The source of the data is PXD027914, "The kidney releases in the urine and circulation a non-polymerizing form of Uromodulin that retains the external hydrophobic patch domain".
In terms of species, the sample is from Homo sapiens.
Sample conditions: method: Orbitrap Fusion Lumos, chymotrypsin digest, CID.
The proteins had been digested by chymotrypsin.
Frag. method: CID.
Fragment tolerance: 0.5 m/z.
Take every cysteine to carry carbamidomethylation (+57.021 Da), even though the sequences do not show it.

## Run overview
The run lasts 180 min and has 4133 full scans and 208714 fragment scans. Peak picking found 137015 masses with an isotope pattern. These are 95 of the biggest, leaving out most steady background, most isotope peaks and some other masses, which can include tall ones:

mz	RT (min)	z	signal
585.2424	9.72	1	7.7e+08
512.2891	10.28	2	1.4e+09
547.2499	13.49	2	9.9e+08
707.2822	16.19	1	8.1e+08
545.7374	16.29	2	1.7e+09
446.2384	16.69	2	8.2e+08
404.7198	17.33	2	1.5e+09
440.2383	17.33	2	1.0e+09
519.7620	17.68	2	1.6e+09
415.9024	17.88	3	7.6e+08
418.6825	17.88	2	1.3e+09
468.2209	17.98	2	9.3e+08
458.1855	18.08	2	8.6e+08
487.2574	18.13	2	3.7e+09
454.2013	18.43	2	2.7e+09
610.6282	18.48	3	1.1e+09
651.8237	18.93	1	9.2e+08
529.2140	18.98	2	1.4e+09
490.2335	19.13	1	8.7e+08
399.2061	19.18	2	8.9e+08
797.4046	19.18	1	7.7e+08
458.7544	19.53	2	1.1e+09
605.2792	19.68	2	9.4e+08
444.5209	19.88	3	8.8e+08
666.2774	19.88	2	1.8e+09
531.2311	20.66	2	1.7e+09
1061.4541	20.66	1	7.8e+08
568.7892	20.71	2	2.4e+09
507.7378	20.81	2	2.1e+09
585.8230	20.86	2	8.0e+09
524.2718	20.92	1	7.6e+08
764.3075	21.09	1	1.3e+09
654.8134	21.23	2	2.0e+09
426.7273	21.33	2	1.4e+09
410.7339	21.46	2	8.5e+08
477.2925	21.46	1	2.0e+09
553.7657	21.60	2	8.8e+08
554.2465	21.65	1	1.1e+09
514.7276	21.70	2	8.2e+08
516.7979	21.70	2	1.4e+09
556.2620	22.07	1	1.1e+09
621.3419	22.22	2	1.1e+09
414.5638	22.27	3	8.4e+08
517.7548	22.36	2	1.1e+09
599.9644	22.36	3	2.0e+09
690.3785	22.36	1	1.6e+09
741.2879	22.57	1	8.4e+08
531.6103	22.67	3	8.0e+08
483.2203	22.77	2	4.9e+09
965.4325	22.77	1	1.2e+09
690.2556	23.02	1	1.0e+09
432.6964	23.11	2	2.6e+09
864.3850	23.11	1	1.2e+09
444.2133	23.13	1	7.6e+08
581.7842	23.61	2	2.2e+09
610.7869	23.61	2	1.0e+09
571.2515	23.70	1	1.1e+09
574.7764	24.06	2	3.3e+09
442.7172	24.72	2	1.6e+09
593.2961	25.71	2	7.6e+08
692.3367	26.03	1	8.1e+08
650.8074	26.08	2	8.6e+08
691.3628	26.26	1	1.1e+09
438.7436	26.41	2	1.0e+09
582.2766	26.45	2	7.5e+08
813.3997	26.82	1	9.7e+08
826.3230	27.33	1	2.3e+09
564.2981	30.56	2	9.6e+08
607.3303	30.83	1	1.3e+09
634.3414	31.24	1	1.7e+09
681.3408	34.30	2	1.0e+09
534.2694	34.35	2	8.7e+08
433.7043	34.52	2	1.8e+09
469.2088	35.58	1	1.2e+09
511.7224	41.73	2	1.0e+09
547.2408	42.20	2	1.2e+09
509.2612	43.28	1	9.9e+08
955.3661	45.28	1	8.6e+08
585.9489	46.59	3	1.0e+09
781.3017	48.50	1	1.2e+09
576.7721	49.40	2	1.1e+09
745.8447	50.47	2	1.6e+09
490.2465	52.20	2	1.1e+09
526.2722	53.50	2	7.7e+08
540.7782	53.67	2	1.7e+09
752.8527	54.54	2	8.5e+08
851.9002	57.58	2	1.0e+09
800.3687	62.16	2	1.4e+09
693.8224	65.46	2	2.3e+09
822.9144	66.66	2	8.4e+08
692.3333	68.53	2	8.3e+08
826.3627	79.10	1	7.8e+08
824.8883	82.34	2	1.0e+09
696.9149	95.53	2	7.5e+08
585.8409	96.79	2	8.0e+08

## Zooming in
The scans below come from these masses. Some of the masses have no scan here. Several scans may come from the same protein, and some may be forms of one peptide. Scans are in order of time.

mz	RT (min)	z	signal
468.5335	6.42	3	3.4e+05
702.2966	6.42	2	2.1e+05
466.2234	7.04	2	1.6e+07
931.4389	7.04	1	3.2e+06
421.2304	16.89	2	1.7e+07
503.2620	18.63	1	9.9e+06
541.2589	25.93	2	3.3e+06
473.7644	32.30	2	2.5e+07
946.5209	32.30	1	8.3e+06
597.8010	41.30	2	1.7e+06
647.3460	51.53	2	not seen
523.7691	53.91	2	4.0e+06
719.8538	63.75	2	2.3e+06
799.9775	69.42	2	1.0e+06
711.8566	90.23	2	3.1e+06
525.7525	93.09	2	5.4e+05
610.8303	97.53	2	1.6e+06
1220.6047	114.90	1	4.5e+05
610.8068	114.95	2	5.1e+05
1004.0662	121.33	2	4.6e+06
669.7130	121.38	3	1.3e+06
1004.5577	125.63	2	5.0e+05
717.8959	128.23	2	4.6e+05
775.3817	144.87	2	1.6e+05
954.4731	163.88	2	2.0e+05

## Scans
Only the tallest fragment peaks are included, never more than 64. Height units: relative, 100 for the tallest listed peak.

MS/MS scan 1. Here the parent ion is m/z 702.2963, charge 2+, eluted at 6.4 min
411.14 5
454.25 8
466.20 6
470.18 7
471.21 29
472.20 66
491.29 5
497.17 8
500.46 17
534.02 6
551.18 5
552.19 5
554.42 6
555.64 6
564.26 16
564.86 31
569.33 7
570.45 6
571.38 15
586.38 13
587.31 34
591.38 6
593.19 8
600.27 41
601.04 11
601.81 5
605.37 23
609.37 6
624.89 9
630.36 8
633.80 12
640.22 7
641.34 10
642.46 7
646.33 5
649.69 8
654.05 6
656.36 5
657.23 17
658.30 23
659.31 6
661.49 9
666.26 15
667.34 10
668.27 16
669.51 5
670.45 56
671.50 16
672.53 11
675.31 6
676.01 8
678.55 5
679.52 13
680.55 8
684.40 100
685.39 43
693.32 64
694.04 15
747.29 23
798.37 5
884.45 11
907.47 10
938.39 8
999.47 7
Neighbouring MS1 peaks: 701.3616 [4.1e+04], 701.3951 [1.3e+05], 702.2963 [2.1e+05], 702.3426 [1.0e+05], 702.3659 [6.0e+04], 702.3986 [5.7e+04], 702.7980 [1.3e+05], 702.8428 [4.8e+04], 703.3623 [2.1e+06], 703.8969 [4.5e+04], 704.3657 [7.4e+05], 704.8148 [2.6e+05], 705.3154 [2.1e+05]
Peaks accounted for: 657.23 (y5), 938.39 (y8 +SGH), 605.37 (y10 2+ +RD), 466.20 (b4), 747.29 (b7 +SGH), 884.45 (b8 +H), 999.47 (b9 +D), 564.86 (b10 2+ +E), 600.27 (b11 2+ +A), 593.19 (b6-NH3), 693.32 (prec-H2O 2+)
Putative peptide: GHRDSGHHDEAW
Probability correct: 0.99

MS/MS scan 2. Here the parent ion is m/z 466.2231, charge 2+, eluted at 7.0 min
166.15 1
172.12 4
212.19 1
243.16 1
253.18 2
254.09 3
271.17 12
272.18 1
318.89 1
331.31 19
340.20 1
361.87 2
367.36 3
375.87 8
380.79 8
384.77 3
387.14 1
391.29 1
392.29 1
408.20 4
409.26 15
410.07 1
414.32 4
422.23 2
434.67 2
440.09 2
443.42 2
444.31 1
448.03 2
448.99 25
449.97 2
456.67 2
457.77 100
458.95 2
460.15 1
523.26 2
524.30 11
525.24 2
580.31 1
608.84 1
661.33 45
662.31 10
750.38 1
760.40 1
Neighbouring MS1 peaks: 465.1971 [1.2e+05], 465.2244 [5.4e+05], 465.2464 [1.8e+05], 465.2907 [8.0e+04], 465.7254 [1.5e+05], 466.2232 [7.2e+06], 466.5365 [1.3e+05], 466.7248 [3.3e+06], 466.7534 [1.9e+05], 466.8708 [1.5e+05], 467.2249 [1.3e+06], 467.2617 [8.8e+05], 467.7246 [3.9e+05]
Peaks accounted for: 409.26 (y3 +RAY), 524.30 (y4 +D), 661.33 (y5 +H), 331.31 (y5 2+), 380.79 (y6 2+ +V), 172.12 (b2 +NG), 271.17 (b3 +V), 408.20 (b4 +H), 523.26 (b5 +D), 375.87 (b7 2+ +RA), 254.09 (b3-NH3), 410.07 (y3 isotope), 525.24 (y4 isotope)
Putative peptide: NGVHDRAY
Probability correct: 0.99

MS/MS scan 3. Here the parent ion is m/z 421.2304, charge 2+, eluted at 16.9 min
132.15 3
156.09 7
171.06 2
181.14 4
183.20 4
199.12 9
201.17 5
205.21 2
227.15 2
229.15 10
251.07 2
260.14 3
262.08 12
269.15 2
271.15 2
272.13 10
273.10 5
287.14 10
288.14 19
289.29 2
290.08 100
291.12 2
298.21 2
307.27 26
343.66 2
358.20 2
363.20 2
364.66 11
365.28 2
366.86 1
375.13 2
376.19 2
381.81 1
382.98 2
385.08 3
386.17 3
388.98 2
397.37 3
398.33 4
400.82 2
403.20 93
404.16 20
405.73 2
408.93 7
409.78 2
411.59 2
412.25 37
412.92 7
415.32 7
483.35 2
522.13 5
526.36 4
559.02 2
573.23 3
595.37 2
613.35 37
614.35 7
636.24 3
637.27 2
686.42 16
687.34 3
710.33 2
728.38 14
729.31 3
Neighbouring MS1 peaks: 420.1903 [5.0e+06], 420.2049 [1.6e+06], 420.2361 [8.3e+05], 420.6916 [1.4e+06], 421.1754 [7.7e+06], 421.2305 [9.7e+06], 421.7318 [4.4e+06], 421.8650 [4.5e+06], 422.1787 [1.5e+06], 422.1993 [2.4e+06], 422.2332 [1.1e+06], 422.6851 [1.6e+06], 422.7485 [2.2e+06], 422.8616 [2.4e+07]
Peaks accounted for: 132.15 (y1 +L), 613.35 (y5), 728.38 (y6 +D), 364.66 (y6 2+), 201.17 (a2), 229.15 (b2 or y2), 307.27 (y5 2+ or b5 2+), 412.25 (prec-H2O 2+), 614.35 (y5 isotope), 729.31 (y6 isotope)
Putative peptide: LDNNRPL
Probability correct: 0.85
Competing matches: LDRNNPL, 0.10
The evidence is split between these peptides.

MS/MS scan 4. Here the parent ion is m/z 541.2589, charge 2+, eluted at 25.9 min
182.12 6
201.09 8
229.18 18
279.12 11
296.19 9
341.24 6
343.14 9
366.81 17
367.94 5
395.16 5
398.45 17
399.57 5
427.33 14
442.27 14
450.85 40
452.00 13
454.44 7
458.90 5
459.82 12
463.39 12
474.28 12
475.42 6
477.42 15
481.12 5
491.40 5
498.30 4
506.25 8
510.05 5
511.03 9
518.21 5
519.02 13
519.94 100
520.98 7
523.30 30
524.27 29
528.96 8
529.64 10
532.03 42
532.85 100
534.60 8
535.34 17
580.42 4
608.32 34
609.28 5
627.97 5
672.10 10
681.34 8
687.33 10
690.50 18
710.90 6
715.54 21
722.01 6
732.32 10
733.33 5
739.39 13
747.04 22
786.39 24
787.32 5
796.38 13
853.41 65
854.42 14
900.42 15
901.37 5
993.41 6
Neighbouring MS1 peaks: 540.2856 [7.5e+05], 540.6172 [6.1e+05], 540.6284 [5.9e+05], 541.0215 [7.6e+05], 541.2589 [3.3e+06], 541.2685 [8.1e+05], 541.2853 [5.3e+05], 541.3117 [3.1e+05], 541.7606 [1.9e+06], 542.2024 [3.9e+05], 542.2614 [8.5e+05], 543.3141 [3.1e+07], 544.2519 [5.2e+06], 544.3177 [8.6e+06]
Peaks accounted for: 182.12 (y1 +Y), 296.19 (y2 +N), 395.16 (y3 +V), 608.32 (y5 +GR), 739.39 (y6 +M), 853.41 (y7 +N), 427.33 (y7 2+), 229.18 (b2 +VE), 343.14 (b3 +N), 474.28 (b4 +M), 687.33 (b6 +GR), 786.39 (b7 +V), 900.42 (b8 +N), 450.85 (b8 2+), 279.12 (y2-NH3), 201.09 (a2), 532.03 (prec-H2O 2+), 609.28 (y5 isotope), 787.32 (b7 isotope), 854.42 (y7 isotope), 901.37 (b8 isotope)
Putative peptide: VENMGRVNY
Probability correct: 0.99

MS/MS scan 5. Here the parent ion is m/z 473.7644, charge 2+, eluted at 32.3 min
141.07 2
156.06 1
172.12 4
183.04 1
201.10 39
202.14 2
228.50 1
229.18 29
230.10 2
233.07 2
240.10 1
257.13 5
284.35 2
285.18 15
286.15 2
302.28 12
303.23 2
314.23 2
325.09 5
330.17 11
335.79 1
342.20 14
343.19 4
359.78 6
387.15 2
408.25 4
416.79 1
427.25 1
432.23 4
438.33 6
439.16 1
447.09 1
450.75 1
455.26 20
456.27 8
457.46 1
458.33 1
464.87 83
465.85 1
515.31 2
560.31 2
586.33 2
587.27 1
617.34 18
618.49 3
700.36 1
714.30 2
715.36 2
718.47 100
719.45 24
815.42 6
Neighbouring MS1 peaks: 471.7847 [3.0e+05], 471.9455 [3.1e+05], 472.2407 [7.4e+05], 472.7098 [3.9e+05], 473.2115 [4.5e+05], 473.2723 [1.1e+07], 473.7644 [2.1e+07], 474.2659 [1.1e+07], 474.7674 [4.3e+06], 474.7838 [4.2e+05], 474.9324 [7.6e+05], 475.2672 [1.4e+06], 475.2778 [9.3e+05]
Peaks accounted for: 233.07 (y2 +TL), 432.23 (y5 +AGA), 560.31 (y6 +K), 617.34 (y7 +G), 718.47 (y8 +T), 359.78 (y8 2+), 229.18 (b2 +N(deam)I), 330.17 (b3 +T), 515.31 (b5 +GK), 586.33 (b6 +A), 714.30 (b8 +GA), 815.42 (b9 +T), 201.10 (a2), 302.28 (a3), 464.87 (prec-H2O 2+), 618.49 (y7 isotope), 719.45 (y8 isotope)
Putative peptide: N(deam)ITGKAGATL
Probability correct: 0.90

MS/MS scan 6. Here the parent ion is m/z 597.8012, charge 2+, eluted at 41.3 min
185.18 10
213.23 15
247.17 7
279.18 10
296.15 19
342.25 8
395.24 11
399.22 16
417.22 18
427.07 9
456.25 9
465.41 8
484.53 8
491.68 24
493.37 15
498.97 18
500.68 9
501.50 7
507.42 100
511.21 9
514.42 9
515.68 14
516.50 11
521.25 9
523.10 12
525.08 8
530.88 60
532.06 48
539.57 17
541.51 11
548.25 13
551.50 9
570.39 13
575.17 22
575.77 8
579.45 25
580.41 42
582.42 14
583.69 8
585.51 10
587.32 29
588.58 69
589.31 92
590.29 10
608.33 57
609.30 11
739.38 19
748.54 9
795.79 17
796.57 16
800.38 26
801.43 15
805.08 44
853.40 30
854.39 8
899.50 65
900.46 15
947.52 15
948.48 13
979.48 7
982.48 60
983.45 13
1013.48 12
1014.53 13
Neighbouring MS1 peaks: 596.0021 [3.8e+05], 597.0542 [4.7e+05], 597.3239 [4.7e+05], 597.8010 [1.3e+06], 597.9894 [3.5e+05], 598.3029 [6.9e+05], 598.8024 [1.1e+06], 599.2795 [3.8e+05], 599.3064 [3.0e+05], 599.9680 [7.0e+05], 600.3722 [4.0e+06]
Relative to scan 4, the neutral mass is about 113.08 Da heavier. Shared peaks include that scan's y2, y3, y5, y6 and y7. Shifted by that mass: scan 4's b2 to 342.25 (b3 here), b3 to 456.25 (b4 here), b4 to 587.32 (b5 here), b6 to 800.38 (b7 here), b7 to 899.50 (b8 here).
Peaks accounted for: 296.15 (y2 +NY), 395.24 (y3 +V), 608.33 (y5 +GR), 739.38 (y6 +M), 853.40 (y7 +N), 982.48 (y8 +E), 541.51 (y9 2+ +V), 213.23 (b2 +LV), 342.25 (b3 +E), 456.25 (b4 +N), 587.32 (b5 +M), 800.38 (b7 +GR), 899.50 (b8 +V), 1013.48 (b9 +N), 507.42 (b9 2+), 185.18 (a2), 588.58 (prec-H2O 2+), 609.30 (y5 isotope), 801.43 (b7 isotope), 854.39 (y7 isotope), 900.46 (b8 isotope), 983.45 (y8 isotope)
Putative peptide: LVENMGRVNY
Probability correct: 0.99

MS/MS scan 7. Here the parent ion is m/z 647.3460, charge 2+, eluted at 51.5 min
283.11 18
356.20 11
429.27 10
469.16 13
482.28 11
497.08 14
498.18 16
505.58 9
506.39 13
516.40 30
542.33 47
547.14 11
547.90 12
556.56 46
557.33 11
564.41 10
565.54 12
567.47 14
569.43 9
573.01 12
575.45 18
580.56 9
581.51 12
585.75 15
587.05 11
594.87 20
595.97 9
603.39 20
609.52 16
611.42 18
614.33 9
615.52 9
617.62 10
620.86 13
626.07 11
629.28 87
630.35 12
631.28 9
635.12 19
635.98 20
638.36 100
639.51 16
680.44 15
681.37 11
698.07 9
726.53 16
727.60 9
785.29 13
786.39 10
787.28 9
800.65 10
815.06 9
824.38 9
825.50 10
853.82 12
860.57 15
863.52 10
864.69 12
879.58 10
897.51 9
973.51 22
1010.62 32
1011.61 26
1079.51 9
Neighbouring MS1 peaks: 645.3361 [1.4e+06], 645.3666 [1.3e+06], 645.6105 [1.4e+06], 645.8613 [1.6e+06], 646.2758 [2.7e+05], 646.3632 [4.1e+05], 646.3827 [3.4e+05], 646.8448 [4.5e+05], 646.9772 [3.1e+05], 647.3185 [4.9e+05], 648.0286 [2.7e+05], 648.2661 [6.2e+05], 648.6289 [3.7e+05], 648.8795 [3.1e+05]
Peaks accounted for: 283.11 (y2 +TY), 469.16 (y4 +SV), 726.53 (y7 +IGS), 825.50 (y8 +V), 567.47 (b5), 680.44 (b6 +I), 824.38 (b8 +GS), 1010.62 (b10 +SV), 556.56 (b11 2+ or y5), 727.60 (y7 isotope), 1011.61 (b10 isotope)
Putative peptide: VDRPVIGSSVTY via the M+1 peak
Probability correct: 0.98

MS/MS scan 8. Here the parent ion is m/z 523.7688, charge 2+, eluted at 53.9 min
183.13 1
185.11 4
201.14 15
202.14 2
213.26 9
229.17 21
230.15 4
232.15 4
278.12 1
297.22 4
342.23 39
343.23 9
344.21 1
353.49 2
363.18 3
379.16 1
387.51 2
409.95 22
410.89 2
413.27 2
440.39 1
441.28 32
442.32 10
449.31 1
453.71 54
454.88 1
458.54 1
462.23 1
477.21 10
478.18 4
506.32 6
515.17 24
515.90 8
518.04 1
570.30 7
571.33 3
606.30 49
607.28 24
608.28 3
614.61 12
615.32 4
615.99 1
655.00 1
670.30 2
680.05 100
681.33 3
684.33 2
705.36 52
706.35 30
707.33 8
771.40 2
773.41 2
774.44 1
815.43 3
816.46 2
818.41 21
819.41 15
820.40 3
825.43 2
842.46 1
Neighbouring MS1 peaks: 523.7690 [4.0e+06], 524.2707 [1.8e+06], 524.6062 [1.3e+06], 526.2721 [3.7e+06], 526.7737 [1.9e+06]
Peaks accounted for: 232.15 (y2 +GR), 363.18 (y3 +M), 477.21 (y4 +N), 606.30 (y5 +E), 705.36 (y6 +V), 818.41 (y7 +L), 409.95 (y7 2+), 229.17 (b2 +DL), 342.23 (b3 +L), 441.28 (b4 +V), 570.30 (b5 +E), 815.43 (b7 +NM), 201.14 (a2), 413.27 (a4), 442.32 (b4 isotope), 478.18 (y4 isotope), 571.33 (b5 isotope), 607.28 (y5 isotope), 706.35 (y6 isotope), 816.46 (b7 isotope)
Putative peptide: DLLVENMGR
Probability correct: 0.99

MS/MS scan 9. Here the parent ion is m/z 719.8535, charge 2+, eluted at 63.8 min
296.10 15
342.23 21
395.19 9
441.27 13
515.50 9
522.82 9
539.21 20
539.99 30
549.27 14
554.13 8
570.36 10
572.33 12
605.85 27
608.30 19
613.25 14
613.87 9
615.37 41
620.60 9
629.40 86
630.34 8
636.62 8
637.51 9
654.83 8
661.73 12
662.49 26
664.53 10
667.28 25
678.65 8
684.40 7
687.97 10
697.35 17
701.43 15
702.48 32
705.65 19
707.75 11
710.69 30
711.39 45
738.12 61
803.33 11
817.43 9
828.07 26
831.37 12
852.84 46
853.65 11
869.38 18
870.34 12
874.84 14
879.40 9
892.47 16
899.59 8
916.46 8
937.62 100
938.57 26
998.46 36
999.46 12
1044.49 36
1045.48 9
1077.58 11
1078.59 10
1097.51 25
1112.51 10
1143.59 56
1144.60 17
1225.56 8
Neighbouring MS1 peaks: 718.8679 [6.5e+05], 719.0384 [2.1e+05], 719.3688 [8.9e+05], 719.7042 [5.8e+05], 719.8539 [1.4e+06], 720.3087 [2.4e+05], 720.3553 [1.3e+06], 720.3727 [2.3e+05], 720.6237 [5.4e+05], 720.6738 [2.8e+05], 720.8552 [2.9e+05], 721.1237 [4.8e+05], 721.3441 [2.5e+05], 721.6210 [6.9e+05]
Against scan 6, the neutral mass is about 244.10 Da heavier. The peaks in common include scan 6's y2, y3 and y5. Shifted by that mass, divided by the ion's charge: scan 6's b5 to 831.37 (b7 here), b7 to 1044.49 (b9 here), b8 to 1143.59 (b10 here), b9 2+ to 629.40 (b11 2+ here), y7 to 1097.51 (y9 here).
Peaks accounted for: 296.10 (y2 +NY), 395.19 (y3 +V), 608.30 (y5 +GR), 869.38 (y7 +NM(ox)), 998.46 (y8 +E), 1097.51 (y9 +V), 549.27 (y9 2+), 605.85 (y10 2+ +L), 662.49 (y11 2+ +L), 342.23 (b3 +DLL), 441.27 (b4 +V), 570.36 (b5 +E), 684.40 (b6 +N), 831.37 (b7 +M(ox)), 1044.49 (b9 +GR), 1143.59 (b10 +V), 629.40 (b11 2+ +N), 667.28 (b6-NH3), 710.69 (prec-H2O 2+), 870.34 (y7 isotope), 999.46 (y8 isotope), 1045.48 (b9 isotope), 1144.60 (b10 isotope)
Putative peptide: DLLVENM(ox)GRVNY
Probability correct: 0.99

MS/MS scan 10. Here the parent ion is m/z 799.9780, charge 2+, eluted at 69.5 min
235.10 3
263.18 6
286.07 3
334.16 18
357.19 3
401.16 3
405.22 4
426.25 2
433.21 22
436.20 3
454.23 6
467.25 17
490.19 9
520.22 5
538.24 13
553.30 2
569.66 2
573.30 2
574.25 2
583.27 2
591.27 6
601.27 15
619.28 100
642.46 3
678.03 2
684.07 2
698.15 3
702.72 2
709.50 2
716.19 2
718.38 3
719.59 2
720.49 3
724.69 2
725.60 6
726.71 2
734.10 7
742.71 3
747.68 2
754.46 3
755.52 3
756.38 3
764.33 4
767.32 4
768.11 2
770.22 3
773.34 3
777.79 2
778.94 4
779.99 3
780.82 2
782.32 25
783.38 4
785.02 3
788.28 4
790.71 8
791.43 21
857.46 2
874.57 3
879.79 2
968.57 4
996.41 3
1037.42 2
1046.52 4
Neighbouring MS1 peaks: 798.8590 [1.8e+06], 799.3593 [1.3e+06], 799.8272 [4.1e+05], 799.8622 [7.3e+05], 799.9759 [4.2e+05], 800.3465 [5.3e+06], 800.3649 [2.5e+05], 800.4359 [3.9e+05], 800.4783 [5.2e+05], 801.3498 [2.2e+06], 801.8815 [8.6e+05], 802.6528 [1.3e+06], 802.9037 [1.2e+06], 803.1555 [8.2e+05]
Peaks accounted for: 874.57 (y9), 1046.52 (y11 +GD), 553.30 (b5), 968.57 (b10), 790.71 (prec-H2O 2+)
Putative peptide: KVVLIGDSGVGKSNLL
Probability correct: 0.70
Competing matches: anything else, 0.30

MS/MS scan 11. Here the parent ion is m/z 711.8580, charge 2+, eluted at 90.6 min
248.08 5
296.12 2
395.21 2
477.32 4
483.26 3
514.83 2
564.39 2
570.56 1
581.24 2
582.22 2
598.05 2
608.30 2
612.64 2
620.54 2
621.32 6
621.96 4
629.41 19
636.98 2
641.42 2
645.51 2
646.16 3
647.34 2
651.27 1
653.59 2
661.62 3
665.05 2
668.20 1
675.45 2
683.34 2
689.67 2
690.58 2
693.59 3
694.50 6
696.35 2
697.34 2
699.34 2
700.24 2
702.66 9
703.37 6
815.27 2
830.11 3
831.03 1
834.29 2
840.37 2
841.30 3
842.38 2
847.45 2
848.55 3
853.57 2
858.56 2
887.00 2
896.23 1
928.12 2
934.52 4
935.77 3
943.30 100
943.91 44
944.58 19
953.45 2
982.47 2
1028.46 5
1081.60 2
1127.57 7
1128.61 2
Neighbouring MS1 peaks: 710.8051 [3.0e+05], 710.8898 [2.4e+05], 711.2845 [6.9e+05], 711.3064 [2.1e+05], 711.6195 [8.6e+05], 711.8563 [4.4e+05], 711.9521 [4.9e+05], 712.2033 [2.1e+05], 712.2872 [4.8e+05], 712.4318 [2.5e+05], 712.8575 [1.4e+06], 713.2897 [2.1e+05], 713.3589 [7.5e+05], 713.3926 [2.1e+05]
Compared with scan 9, this peptide measures about 15.99 Da lighter. The peaks in common include scan 9's y5. Shifted by that mass: scan 9's b7 to 815.27, b9 to 1028.46, b10 to 1127.57, y8 to 982.47.
Peaks accounted for: 608.30 (y5), 982.47 (y8 +ENM), 815.27 (b7), 1028.46 (b9 +GR), 1127.57 (b10 +V), 702.66 (prec-H2O 2+), 1128.61 (b10 isotope)
Putative peptide: DLLVENMGRVNY
Probability correct: 0.90

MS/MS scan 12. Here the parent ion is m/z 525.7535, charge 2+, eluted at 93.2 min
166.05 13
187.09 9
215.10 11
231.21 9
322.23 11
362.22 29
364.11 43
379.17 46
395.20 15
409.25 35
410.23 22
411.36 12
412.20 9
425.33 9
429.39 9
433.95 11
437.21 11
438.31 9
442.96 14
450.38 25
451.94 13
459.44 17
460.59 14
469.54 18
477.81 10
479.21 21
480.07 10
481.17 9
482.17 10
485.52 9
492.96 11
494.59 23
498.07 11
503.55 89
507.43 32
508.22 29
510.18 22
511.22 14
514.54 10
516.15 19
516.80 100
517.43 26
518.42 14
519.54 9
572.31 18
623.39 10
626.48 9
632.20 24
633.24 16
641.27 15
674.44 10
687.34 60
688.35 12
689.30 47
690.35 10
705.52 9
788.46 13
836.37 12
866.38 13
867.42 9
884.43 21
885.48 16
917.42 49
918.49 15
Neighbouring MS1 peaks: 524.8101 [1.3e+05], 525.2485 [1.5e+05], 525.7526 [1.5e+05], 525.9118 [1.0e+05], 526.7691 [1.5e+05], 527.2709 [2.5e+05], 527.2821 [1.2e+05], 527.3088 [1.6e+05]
Peaks accounted for: 364.11 (y3 +TED), 479.21 (y4 +D), 689.30 (y6 +PL), 836.37 (y7 +F), 215.10 (b2 +TI), 362.22 (b3 +F), 572.31 (b5 +PL), 687.34 (b6 +D), 788.46 (b7 +T), 917.42 (b8 +E), 187.09 (a2), 516.80 (prec-H2O 2+), 688.35 (b6 isotope), 690.35 (y6 isotope), 918.49 (b8 isotope)
Putative peptide: TIFPLDTED
Probability correct: 0.99

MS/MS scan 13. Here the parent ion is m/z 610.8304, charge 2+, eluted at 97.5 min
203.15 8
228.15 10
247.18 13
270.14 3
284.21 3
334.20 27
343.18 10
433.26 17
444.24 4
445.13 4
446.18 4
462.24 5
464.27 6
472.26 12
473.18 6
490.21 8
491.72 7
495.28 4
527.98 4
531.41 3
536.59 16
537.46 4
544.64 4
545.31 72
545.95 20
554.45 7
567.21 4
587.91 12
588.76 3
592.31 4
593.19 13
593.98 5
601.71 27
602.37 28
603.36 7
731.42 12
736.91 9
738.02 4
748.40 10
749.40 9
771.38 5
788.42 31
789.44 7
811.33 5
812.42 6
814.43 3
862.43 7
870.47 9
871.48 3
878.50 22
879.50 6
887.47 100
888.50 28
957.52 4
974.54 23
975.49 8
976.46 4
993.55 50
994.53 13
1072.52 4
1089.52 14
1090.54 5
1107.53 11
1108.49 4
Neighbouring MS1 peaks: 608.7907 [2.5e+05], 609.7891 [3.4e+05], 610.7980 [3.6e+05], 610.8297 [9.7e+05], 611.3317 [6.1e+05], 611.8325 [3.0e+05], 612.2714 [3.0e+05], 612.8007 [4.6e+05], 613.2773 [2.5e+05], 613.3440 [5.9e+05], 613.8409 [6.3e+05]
Peaks accounted for: 247.18 (y2 +N(deam)L), 334.20 (y3 +S), 433.26 (y4 +V), 731.42 (y7 +KGL), 878.50 (y8 +F), 993.55 (y9 +D), 1107.53 (y10 +N), 554.45 (y10 2+), 228.15 (b2 +IN), 343.18 (b3 +D), 490.21 (b4 +F), 788.42 (b7 +KGL), 887.47 (b8 +V), 974.54 (b9 +S), 1089.52 (b10 +N(deam)), 472.26 (b4-H2O), 771.38 (b7-NH3), 870.47 (b8-NH3), 957.52 (b9-NH3), 1072.52 (b10-NH3), 462.24 (a4), 545.31 (b10 2+ or y10-H2O 2+), 601.71 (prec-H2O 2+), 789.44 (b7 isotope), 871.48 (b8-NH3 isotope), 879.50 (y8 isotope), 888.50 (b8 isotope), 994.53 (y9 isotope), 1108.49 (y10 isotope)
Putative peptide: INDFKGLVSN(deam)L
Probability correct: 0.99

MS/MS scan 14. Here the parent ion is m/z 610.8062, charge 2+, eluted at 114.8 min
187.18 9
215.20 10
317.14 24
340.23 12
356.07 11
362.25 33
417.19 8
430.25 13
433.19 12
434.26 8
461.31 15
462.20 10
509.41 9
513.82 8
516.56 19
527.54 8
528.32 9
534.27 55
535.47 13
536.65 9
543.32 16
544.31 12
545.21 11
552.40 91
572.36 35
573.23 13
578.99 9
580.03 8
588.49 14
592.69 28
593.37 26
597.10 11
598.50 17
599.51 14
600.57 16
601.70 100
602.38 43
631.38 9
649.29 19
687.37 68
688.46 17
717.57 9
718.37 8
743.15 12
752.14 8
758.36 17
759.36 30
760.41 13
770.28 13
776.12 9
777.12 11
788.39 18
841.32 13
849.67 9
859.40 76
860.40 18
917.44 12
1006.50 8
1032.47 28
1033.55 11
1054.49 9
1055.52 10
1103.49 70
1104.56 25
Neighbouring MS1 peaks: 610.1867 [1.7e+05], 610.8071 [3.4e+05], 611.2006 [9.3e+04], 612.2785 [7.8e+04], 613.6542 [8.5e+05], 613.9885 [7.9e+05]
Against scan 12, the neutral mass is about 170.11 Da heavier. The peaks in common include that scan's b2, b3, b5, b6, b7 and b8. Moved by the same mass: scan 12's y3 to 534.27 (y5 here), y4 to 649.29 (y6 here), y6 to 859.40 (y8 here), y7 to 1006.50 (y9 here).
Peaks accounted for: 433.19 (y4), 534.27 (y5 +T), 649.29 (y6 +D), 859.40 (y8 +PL), 1006.50 (y9 +F), 215.20 (b2 +TI), 362.25 (b3 +F), 572.36 (b5 +PL), 687.37 (b6 +D), 788.39 (b7 +T), 917.44 (b8 +E), 1032.47 (b9 +D), 1103.49 (b10 +A), 187.18 (a2), 601.70 (prec-H2O 2+), 535.47 (y5 isotope), 573.23 (b5 isotope), 688.46 (b6 isotope), 860.40 (y8 isotope), 1033.55 (b9 isotope), 1104.56 (b10 isotope)
Putative peptide: TIFPLDTEDAV
Probability correct: 0.99

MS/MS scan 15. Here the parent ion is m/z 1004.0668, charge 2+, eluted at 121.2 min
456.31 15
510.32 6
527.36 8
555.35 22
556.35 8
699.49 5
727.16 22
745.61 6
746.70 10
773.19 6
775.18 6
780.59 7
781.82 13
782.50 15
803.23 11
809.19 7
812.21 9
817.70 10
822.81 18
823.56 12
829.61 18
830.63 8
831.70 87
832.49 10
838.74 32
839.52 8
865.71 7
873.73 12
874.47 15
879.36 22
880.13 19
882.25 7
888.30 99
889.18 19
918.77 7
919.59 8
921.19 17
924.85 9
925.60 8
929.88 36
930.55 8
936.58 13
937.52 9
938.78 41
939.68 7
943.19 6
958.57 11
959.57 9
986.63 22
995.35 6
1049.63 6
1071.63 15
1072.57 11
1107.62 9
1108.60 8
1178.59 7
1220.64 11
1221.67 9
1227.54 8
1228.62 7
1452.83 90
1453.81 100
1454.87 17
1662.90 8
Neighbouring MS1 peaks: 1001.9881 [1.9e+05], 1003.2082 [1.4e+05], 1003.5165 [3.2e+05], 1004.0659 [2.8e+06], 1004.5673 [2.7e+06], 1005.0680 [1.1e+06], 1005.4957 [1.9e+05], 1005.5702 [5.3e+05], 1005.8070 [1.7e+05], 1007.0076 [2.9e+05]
Peaks accounted for: 829.61 (y7), 958.57 (y8 +E), 1071.63 (y9 +L), 1452.83 (y13), 727.16 (y13 2+), 812.21 (y15 2+ +GI), 555.35 (b6), 780.59 (b8 +PQ), 936.58 (b10 +GV), 1049.63 (b11 +L), 1178.59 (b12 +E), 831.70 (b16 2+), 888.30 (b17 2+ +I), 938.78 (b18 2+ +T), 919.59 (b10-NH3), 527.36 (a6), 556.35 (b6 isotope), 830.63 (y7 isotope), 937.52 (b10 isotope), 1072.57 (y9 isotope), 1453.81 (y13 isotope)
Putative peptide: VAVDGIPQGVLERNNVITL
Probability correct: 0.99

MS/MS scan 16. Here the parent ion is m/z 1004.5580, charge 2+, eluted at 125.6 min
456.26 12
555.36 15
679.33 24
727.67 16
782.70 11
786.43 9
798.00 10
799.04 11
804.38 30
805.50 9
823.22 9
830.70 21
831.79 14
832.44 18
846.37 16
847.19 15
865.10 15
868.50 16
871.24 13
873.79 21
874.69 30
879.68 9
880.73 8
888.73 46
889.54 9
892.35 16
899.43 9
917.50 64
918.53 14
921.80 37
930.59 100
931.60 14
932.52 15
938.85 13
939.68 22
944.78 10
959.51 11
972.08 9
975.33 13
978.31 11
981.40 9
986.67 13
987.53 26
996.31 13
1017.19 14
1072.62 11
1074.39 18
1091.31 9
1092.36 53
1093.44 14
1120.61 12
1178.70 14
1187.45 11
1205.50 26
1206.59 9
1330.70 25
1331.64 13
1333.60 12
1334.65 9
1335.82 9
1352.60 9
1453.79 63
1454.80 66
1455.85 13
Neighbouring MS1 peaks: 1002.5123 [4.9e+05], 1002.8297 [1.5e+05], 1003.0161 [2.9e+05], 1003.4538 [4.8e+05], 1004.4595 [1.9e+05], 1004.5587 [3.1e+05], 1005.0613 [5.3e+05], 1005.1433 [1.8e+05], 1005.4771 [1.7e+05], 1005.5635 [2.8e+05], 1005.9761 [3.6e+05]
Against scan 15, this peptide measures about 0.98 Da heavier. Shared peaks include that scan's b6, b12 and b17 2+.
Peaks accounted for: 830.70 (y7), 959.51 (y8 +E), 1072.62 (y9 +L), 1453.79 (y13), 727.67 (y13 2+), 555.36 (b6), 1178.70 (b12), 888.73 (b17 2+), 831.79 (y7 isotope), 1454.80 (y13 isotope)
Putative peptide: VAVDGIPQGVLERNN(deam)VITL
Probability correct: 0.50
Competing matches: VAVDGIPQGVLERN(deam)NVITL, 0.45
The site of the modification is ambiguous.

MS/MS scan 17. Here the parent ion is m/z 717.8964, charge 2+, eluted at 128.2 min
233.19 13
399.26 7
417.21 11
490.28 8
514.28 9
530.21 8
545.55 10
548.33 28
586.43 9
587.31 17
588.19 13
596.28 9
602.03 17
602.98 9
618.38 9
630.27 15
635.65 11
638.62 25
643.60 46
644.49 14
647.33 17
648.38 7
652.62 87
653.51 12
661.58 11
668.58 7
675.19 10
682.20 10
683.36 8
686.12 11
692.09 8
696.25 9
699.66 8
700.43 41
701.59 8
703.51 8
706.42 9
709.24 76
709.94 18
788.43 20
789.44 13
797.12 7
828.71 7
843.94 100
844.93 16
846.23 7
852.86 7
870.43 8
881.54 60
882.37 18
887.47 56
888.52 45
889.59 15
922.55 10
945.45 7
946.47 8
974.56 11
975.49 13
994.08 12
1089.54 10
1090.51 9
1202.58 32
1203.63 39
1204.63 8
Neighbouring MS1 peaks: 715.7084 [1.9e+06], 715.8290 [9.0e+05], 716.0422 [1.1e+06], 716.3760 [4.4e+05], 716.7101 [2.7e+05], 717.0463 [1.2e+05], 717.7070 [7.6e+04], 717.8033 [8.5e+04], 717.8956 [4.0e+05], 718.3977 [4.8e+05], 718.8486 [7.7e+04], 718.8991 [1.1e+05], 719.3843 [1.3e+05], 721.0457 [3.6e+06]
Against scan 13, this peptide measures about 214.13 Da heavier. Recurring here: that scan's b4, b7, b8, b9 and b10. Shifted by that mass, divided by the ion's charge: that scan's y3 to 548.33 (y5 here), y4 to 647.33 (y6 here), y7 to 945.45 (y9 here), y10 2+ to 661.58 (y12 2+ here).
Peaks accounted for: 233.19 (y2 +TL), 548.33 (y5 +SN(deam)L), 647.33 (y6 +V), 945.45 (y9 +KGL), 661.58 (y12 2+ +NDF), 490.28 (b4), 618.38 (b5 +K), 675.19 (b6 +G), 788.43 (b7 +L), 887.47 (b8 +V), 974.56 (b9 +S), 1089.54 (b10 +N(deam)), 1202.58 (b11 +L), 602.03 (b11 2+), 530.21 (y5-H2O), 630.27 (y6-NH3), 870.43 (b8-NH3), 946.47 (a9), 652.62 (b12 2+ or y12-H2O 2+), 709.24 (prec-H2O 2+), 648.38 (y6 isotope)
Putative peptide: INDFKGLVSN(deam)LTL
Probability correct: 0.95

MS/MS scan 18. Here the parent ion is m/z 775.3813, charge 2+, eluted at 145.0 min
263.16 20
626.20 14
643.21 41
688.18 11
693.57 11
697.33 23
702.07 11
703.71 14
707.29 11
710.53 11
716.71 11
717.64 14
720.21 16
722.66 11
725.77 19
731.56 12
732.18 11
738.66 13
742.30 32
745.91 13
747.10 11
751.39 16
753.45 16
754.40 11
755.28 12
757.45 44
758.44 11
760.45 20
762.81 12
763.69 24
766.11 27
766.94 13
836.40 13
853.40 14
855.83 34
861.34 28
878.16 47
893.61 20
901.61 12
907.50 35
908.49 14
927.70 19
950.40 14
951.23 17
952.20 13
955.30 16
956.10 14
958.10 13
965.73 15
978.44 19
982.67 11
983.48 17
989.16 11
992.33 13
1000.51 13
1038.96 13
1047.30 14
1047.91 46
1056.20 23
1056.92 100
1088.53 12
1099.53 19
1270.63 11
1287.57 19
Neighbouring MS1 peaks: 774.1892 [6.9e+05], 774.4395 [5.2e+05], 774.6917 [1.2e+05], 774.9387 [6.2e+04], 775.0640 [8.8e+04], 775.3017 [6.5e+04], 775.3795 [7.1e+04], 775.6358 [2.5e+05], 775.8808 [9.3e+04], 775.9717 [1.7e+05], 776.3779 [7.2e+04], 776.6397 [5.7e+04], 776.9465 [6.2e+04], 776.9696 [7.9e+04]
Peaks accounted for: 263.16 (y2 +PF), 697.33 (y6), 907.50 (y8 +PI), 978.44 (y9 +A), 643.21 (b6), 853.40 (b8 +PI), 1000.51 (b9 +F), 1099.53 (b10 +V), 1287.57 (b12 +ST), 626.20 (b6-NH3), 836.40 (b8-NH3), 983.48 (b9-NH3), 1270.63 (b12-NH3), 908.49 (y8 isotope)
Putative peptide: DINDNAPIFVSTPF
Probability correct: 0.90

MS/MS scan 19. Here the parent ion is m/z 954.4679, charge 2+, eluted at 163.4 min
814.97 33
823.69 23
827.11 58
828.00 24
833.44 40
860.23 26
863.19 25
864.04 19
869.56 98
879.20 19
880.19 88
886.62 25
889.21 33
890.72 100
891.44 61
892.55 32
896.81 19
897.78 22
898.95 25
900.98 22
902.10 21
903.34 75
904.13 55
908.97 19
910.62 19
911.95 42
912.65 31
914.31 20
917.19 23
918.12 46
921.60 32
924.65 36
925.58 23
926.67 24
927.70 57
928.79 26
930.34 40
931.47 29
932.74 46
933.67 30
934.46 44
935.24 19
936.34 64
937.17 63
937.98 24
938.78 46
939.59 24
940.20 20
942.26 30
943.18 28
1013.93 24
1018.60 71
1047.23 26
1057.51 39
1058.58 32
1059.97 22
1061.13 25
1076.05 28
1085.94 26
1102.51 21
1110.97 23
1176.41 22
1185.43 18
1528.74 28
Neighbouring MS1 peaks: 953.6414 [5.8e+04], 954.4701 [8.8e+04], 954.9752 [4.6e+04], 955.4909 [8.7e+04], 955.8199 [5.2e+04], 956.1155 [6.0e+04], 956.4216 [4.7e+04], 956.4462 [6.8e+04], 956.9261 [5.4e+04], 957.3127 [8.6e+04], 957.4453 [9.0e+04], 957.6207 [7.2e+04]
Peaks accounted for: -
Putative peptide: no confident match

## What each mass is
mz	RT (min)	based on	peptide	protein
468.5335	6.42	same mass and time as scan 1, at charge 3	GHRDSGHHDEAW	GLB1
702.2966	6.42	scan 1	GHRDSGHHDEAW	GLB1
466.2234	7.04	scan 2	NGVHDRAY	GLB1 (or a close relative)
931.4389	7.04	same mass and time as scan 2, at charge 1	NGVHDRAY	GLB1 (or a close relative)
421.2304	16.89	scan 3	LDNNRPL	CELSR2 (or a close relative)
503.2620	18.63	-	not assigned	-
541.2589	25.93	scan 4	VENMGRVNY	GLB1
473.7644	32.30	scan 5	N(deam)ITGKAGATL	GLB1
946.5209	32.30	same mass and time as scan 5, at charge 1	N(deam)ITGKAGATL	GLB1
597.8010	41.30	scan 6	LVENMGRVNY	GLB1
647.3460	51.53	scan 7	VDRPVIGSSVTY via the M+1 peak	GLB1
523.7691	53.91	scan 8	DLLVENMGR	GLB1 (or a close relative)
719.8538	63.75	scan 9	DLLVENM(ox)GRVNY	GLB1
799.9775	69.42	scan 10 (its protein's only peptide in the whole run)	KVVLIGDSGVGKSNLL (uncertain)	RAB11B (or a close relative), if the peptide is right (rests on one peptide)
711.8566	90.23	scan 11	DLLVENMGRVNY	GLB1
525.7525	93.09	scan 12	TIFPLDTED	GLB1
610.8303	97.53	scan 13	INDFKGLVSN(deam)L	GLB1
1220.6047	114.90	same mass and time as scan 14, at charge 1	TIFPLDTEDAV	GLB1
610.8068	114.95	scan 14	TIFPLDTEDAV	GLB1
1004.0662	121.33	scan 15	VAVDGIPQGVLERNNVITL	GLB1
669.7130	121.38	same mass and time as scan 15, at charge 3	VAVDGIPQGVLERNNVITL	GLB1
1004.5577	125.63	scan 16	VAVDGIPQGVLERNN(deam)VITL (site uncertain)	GLB1
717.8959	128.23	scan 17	INDFKGLVSN(deam)LTL	GLB1
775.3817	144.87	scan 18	DINDNAPIFVSTPF	CELSR2
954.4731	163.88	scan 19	not assigned	-

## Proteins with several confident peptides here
- Scans 1, 2, 4, 5, 6, 7, 8, 9, 11, 12, 13, 14, 15, 16 and 17: 13 peptides of Beta-galactosidase (GLB1, P16278). These scans cover residues 437-485, 489-501, 510-520, 528-539 and 639-650 of its 677 residues. 2 of the peptides could also come from a close relative.
- Scans 3 and 18: 2 peptides of Cadherin EGF LAG seven-pass G-type receptor 2 (CELSR2, Q9HCU4). These scans cover residues 497-510 and 1088-1094 of its 2923 residues. 1 of the peptides could also come from a close relative.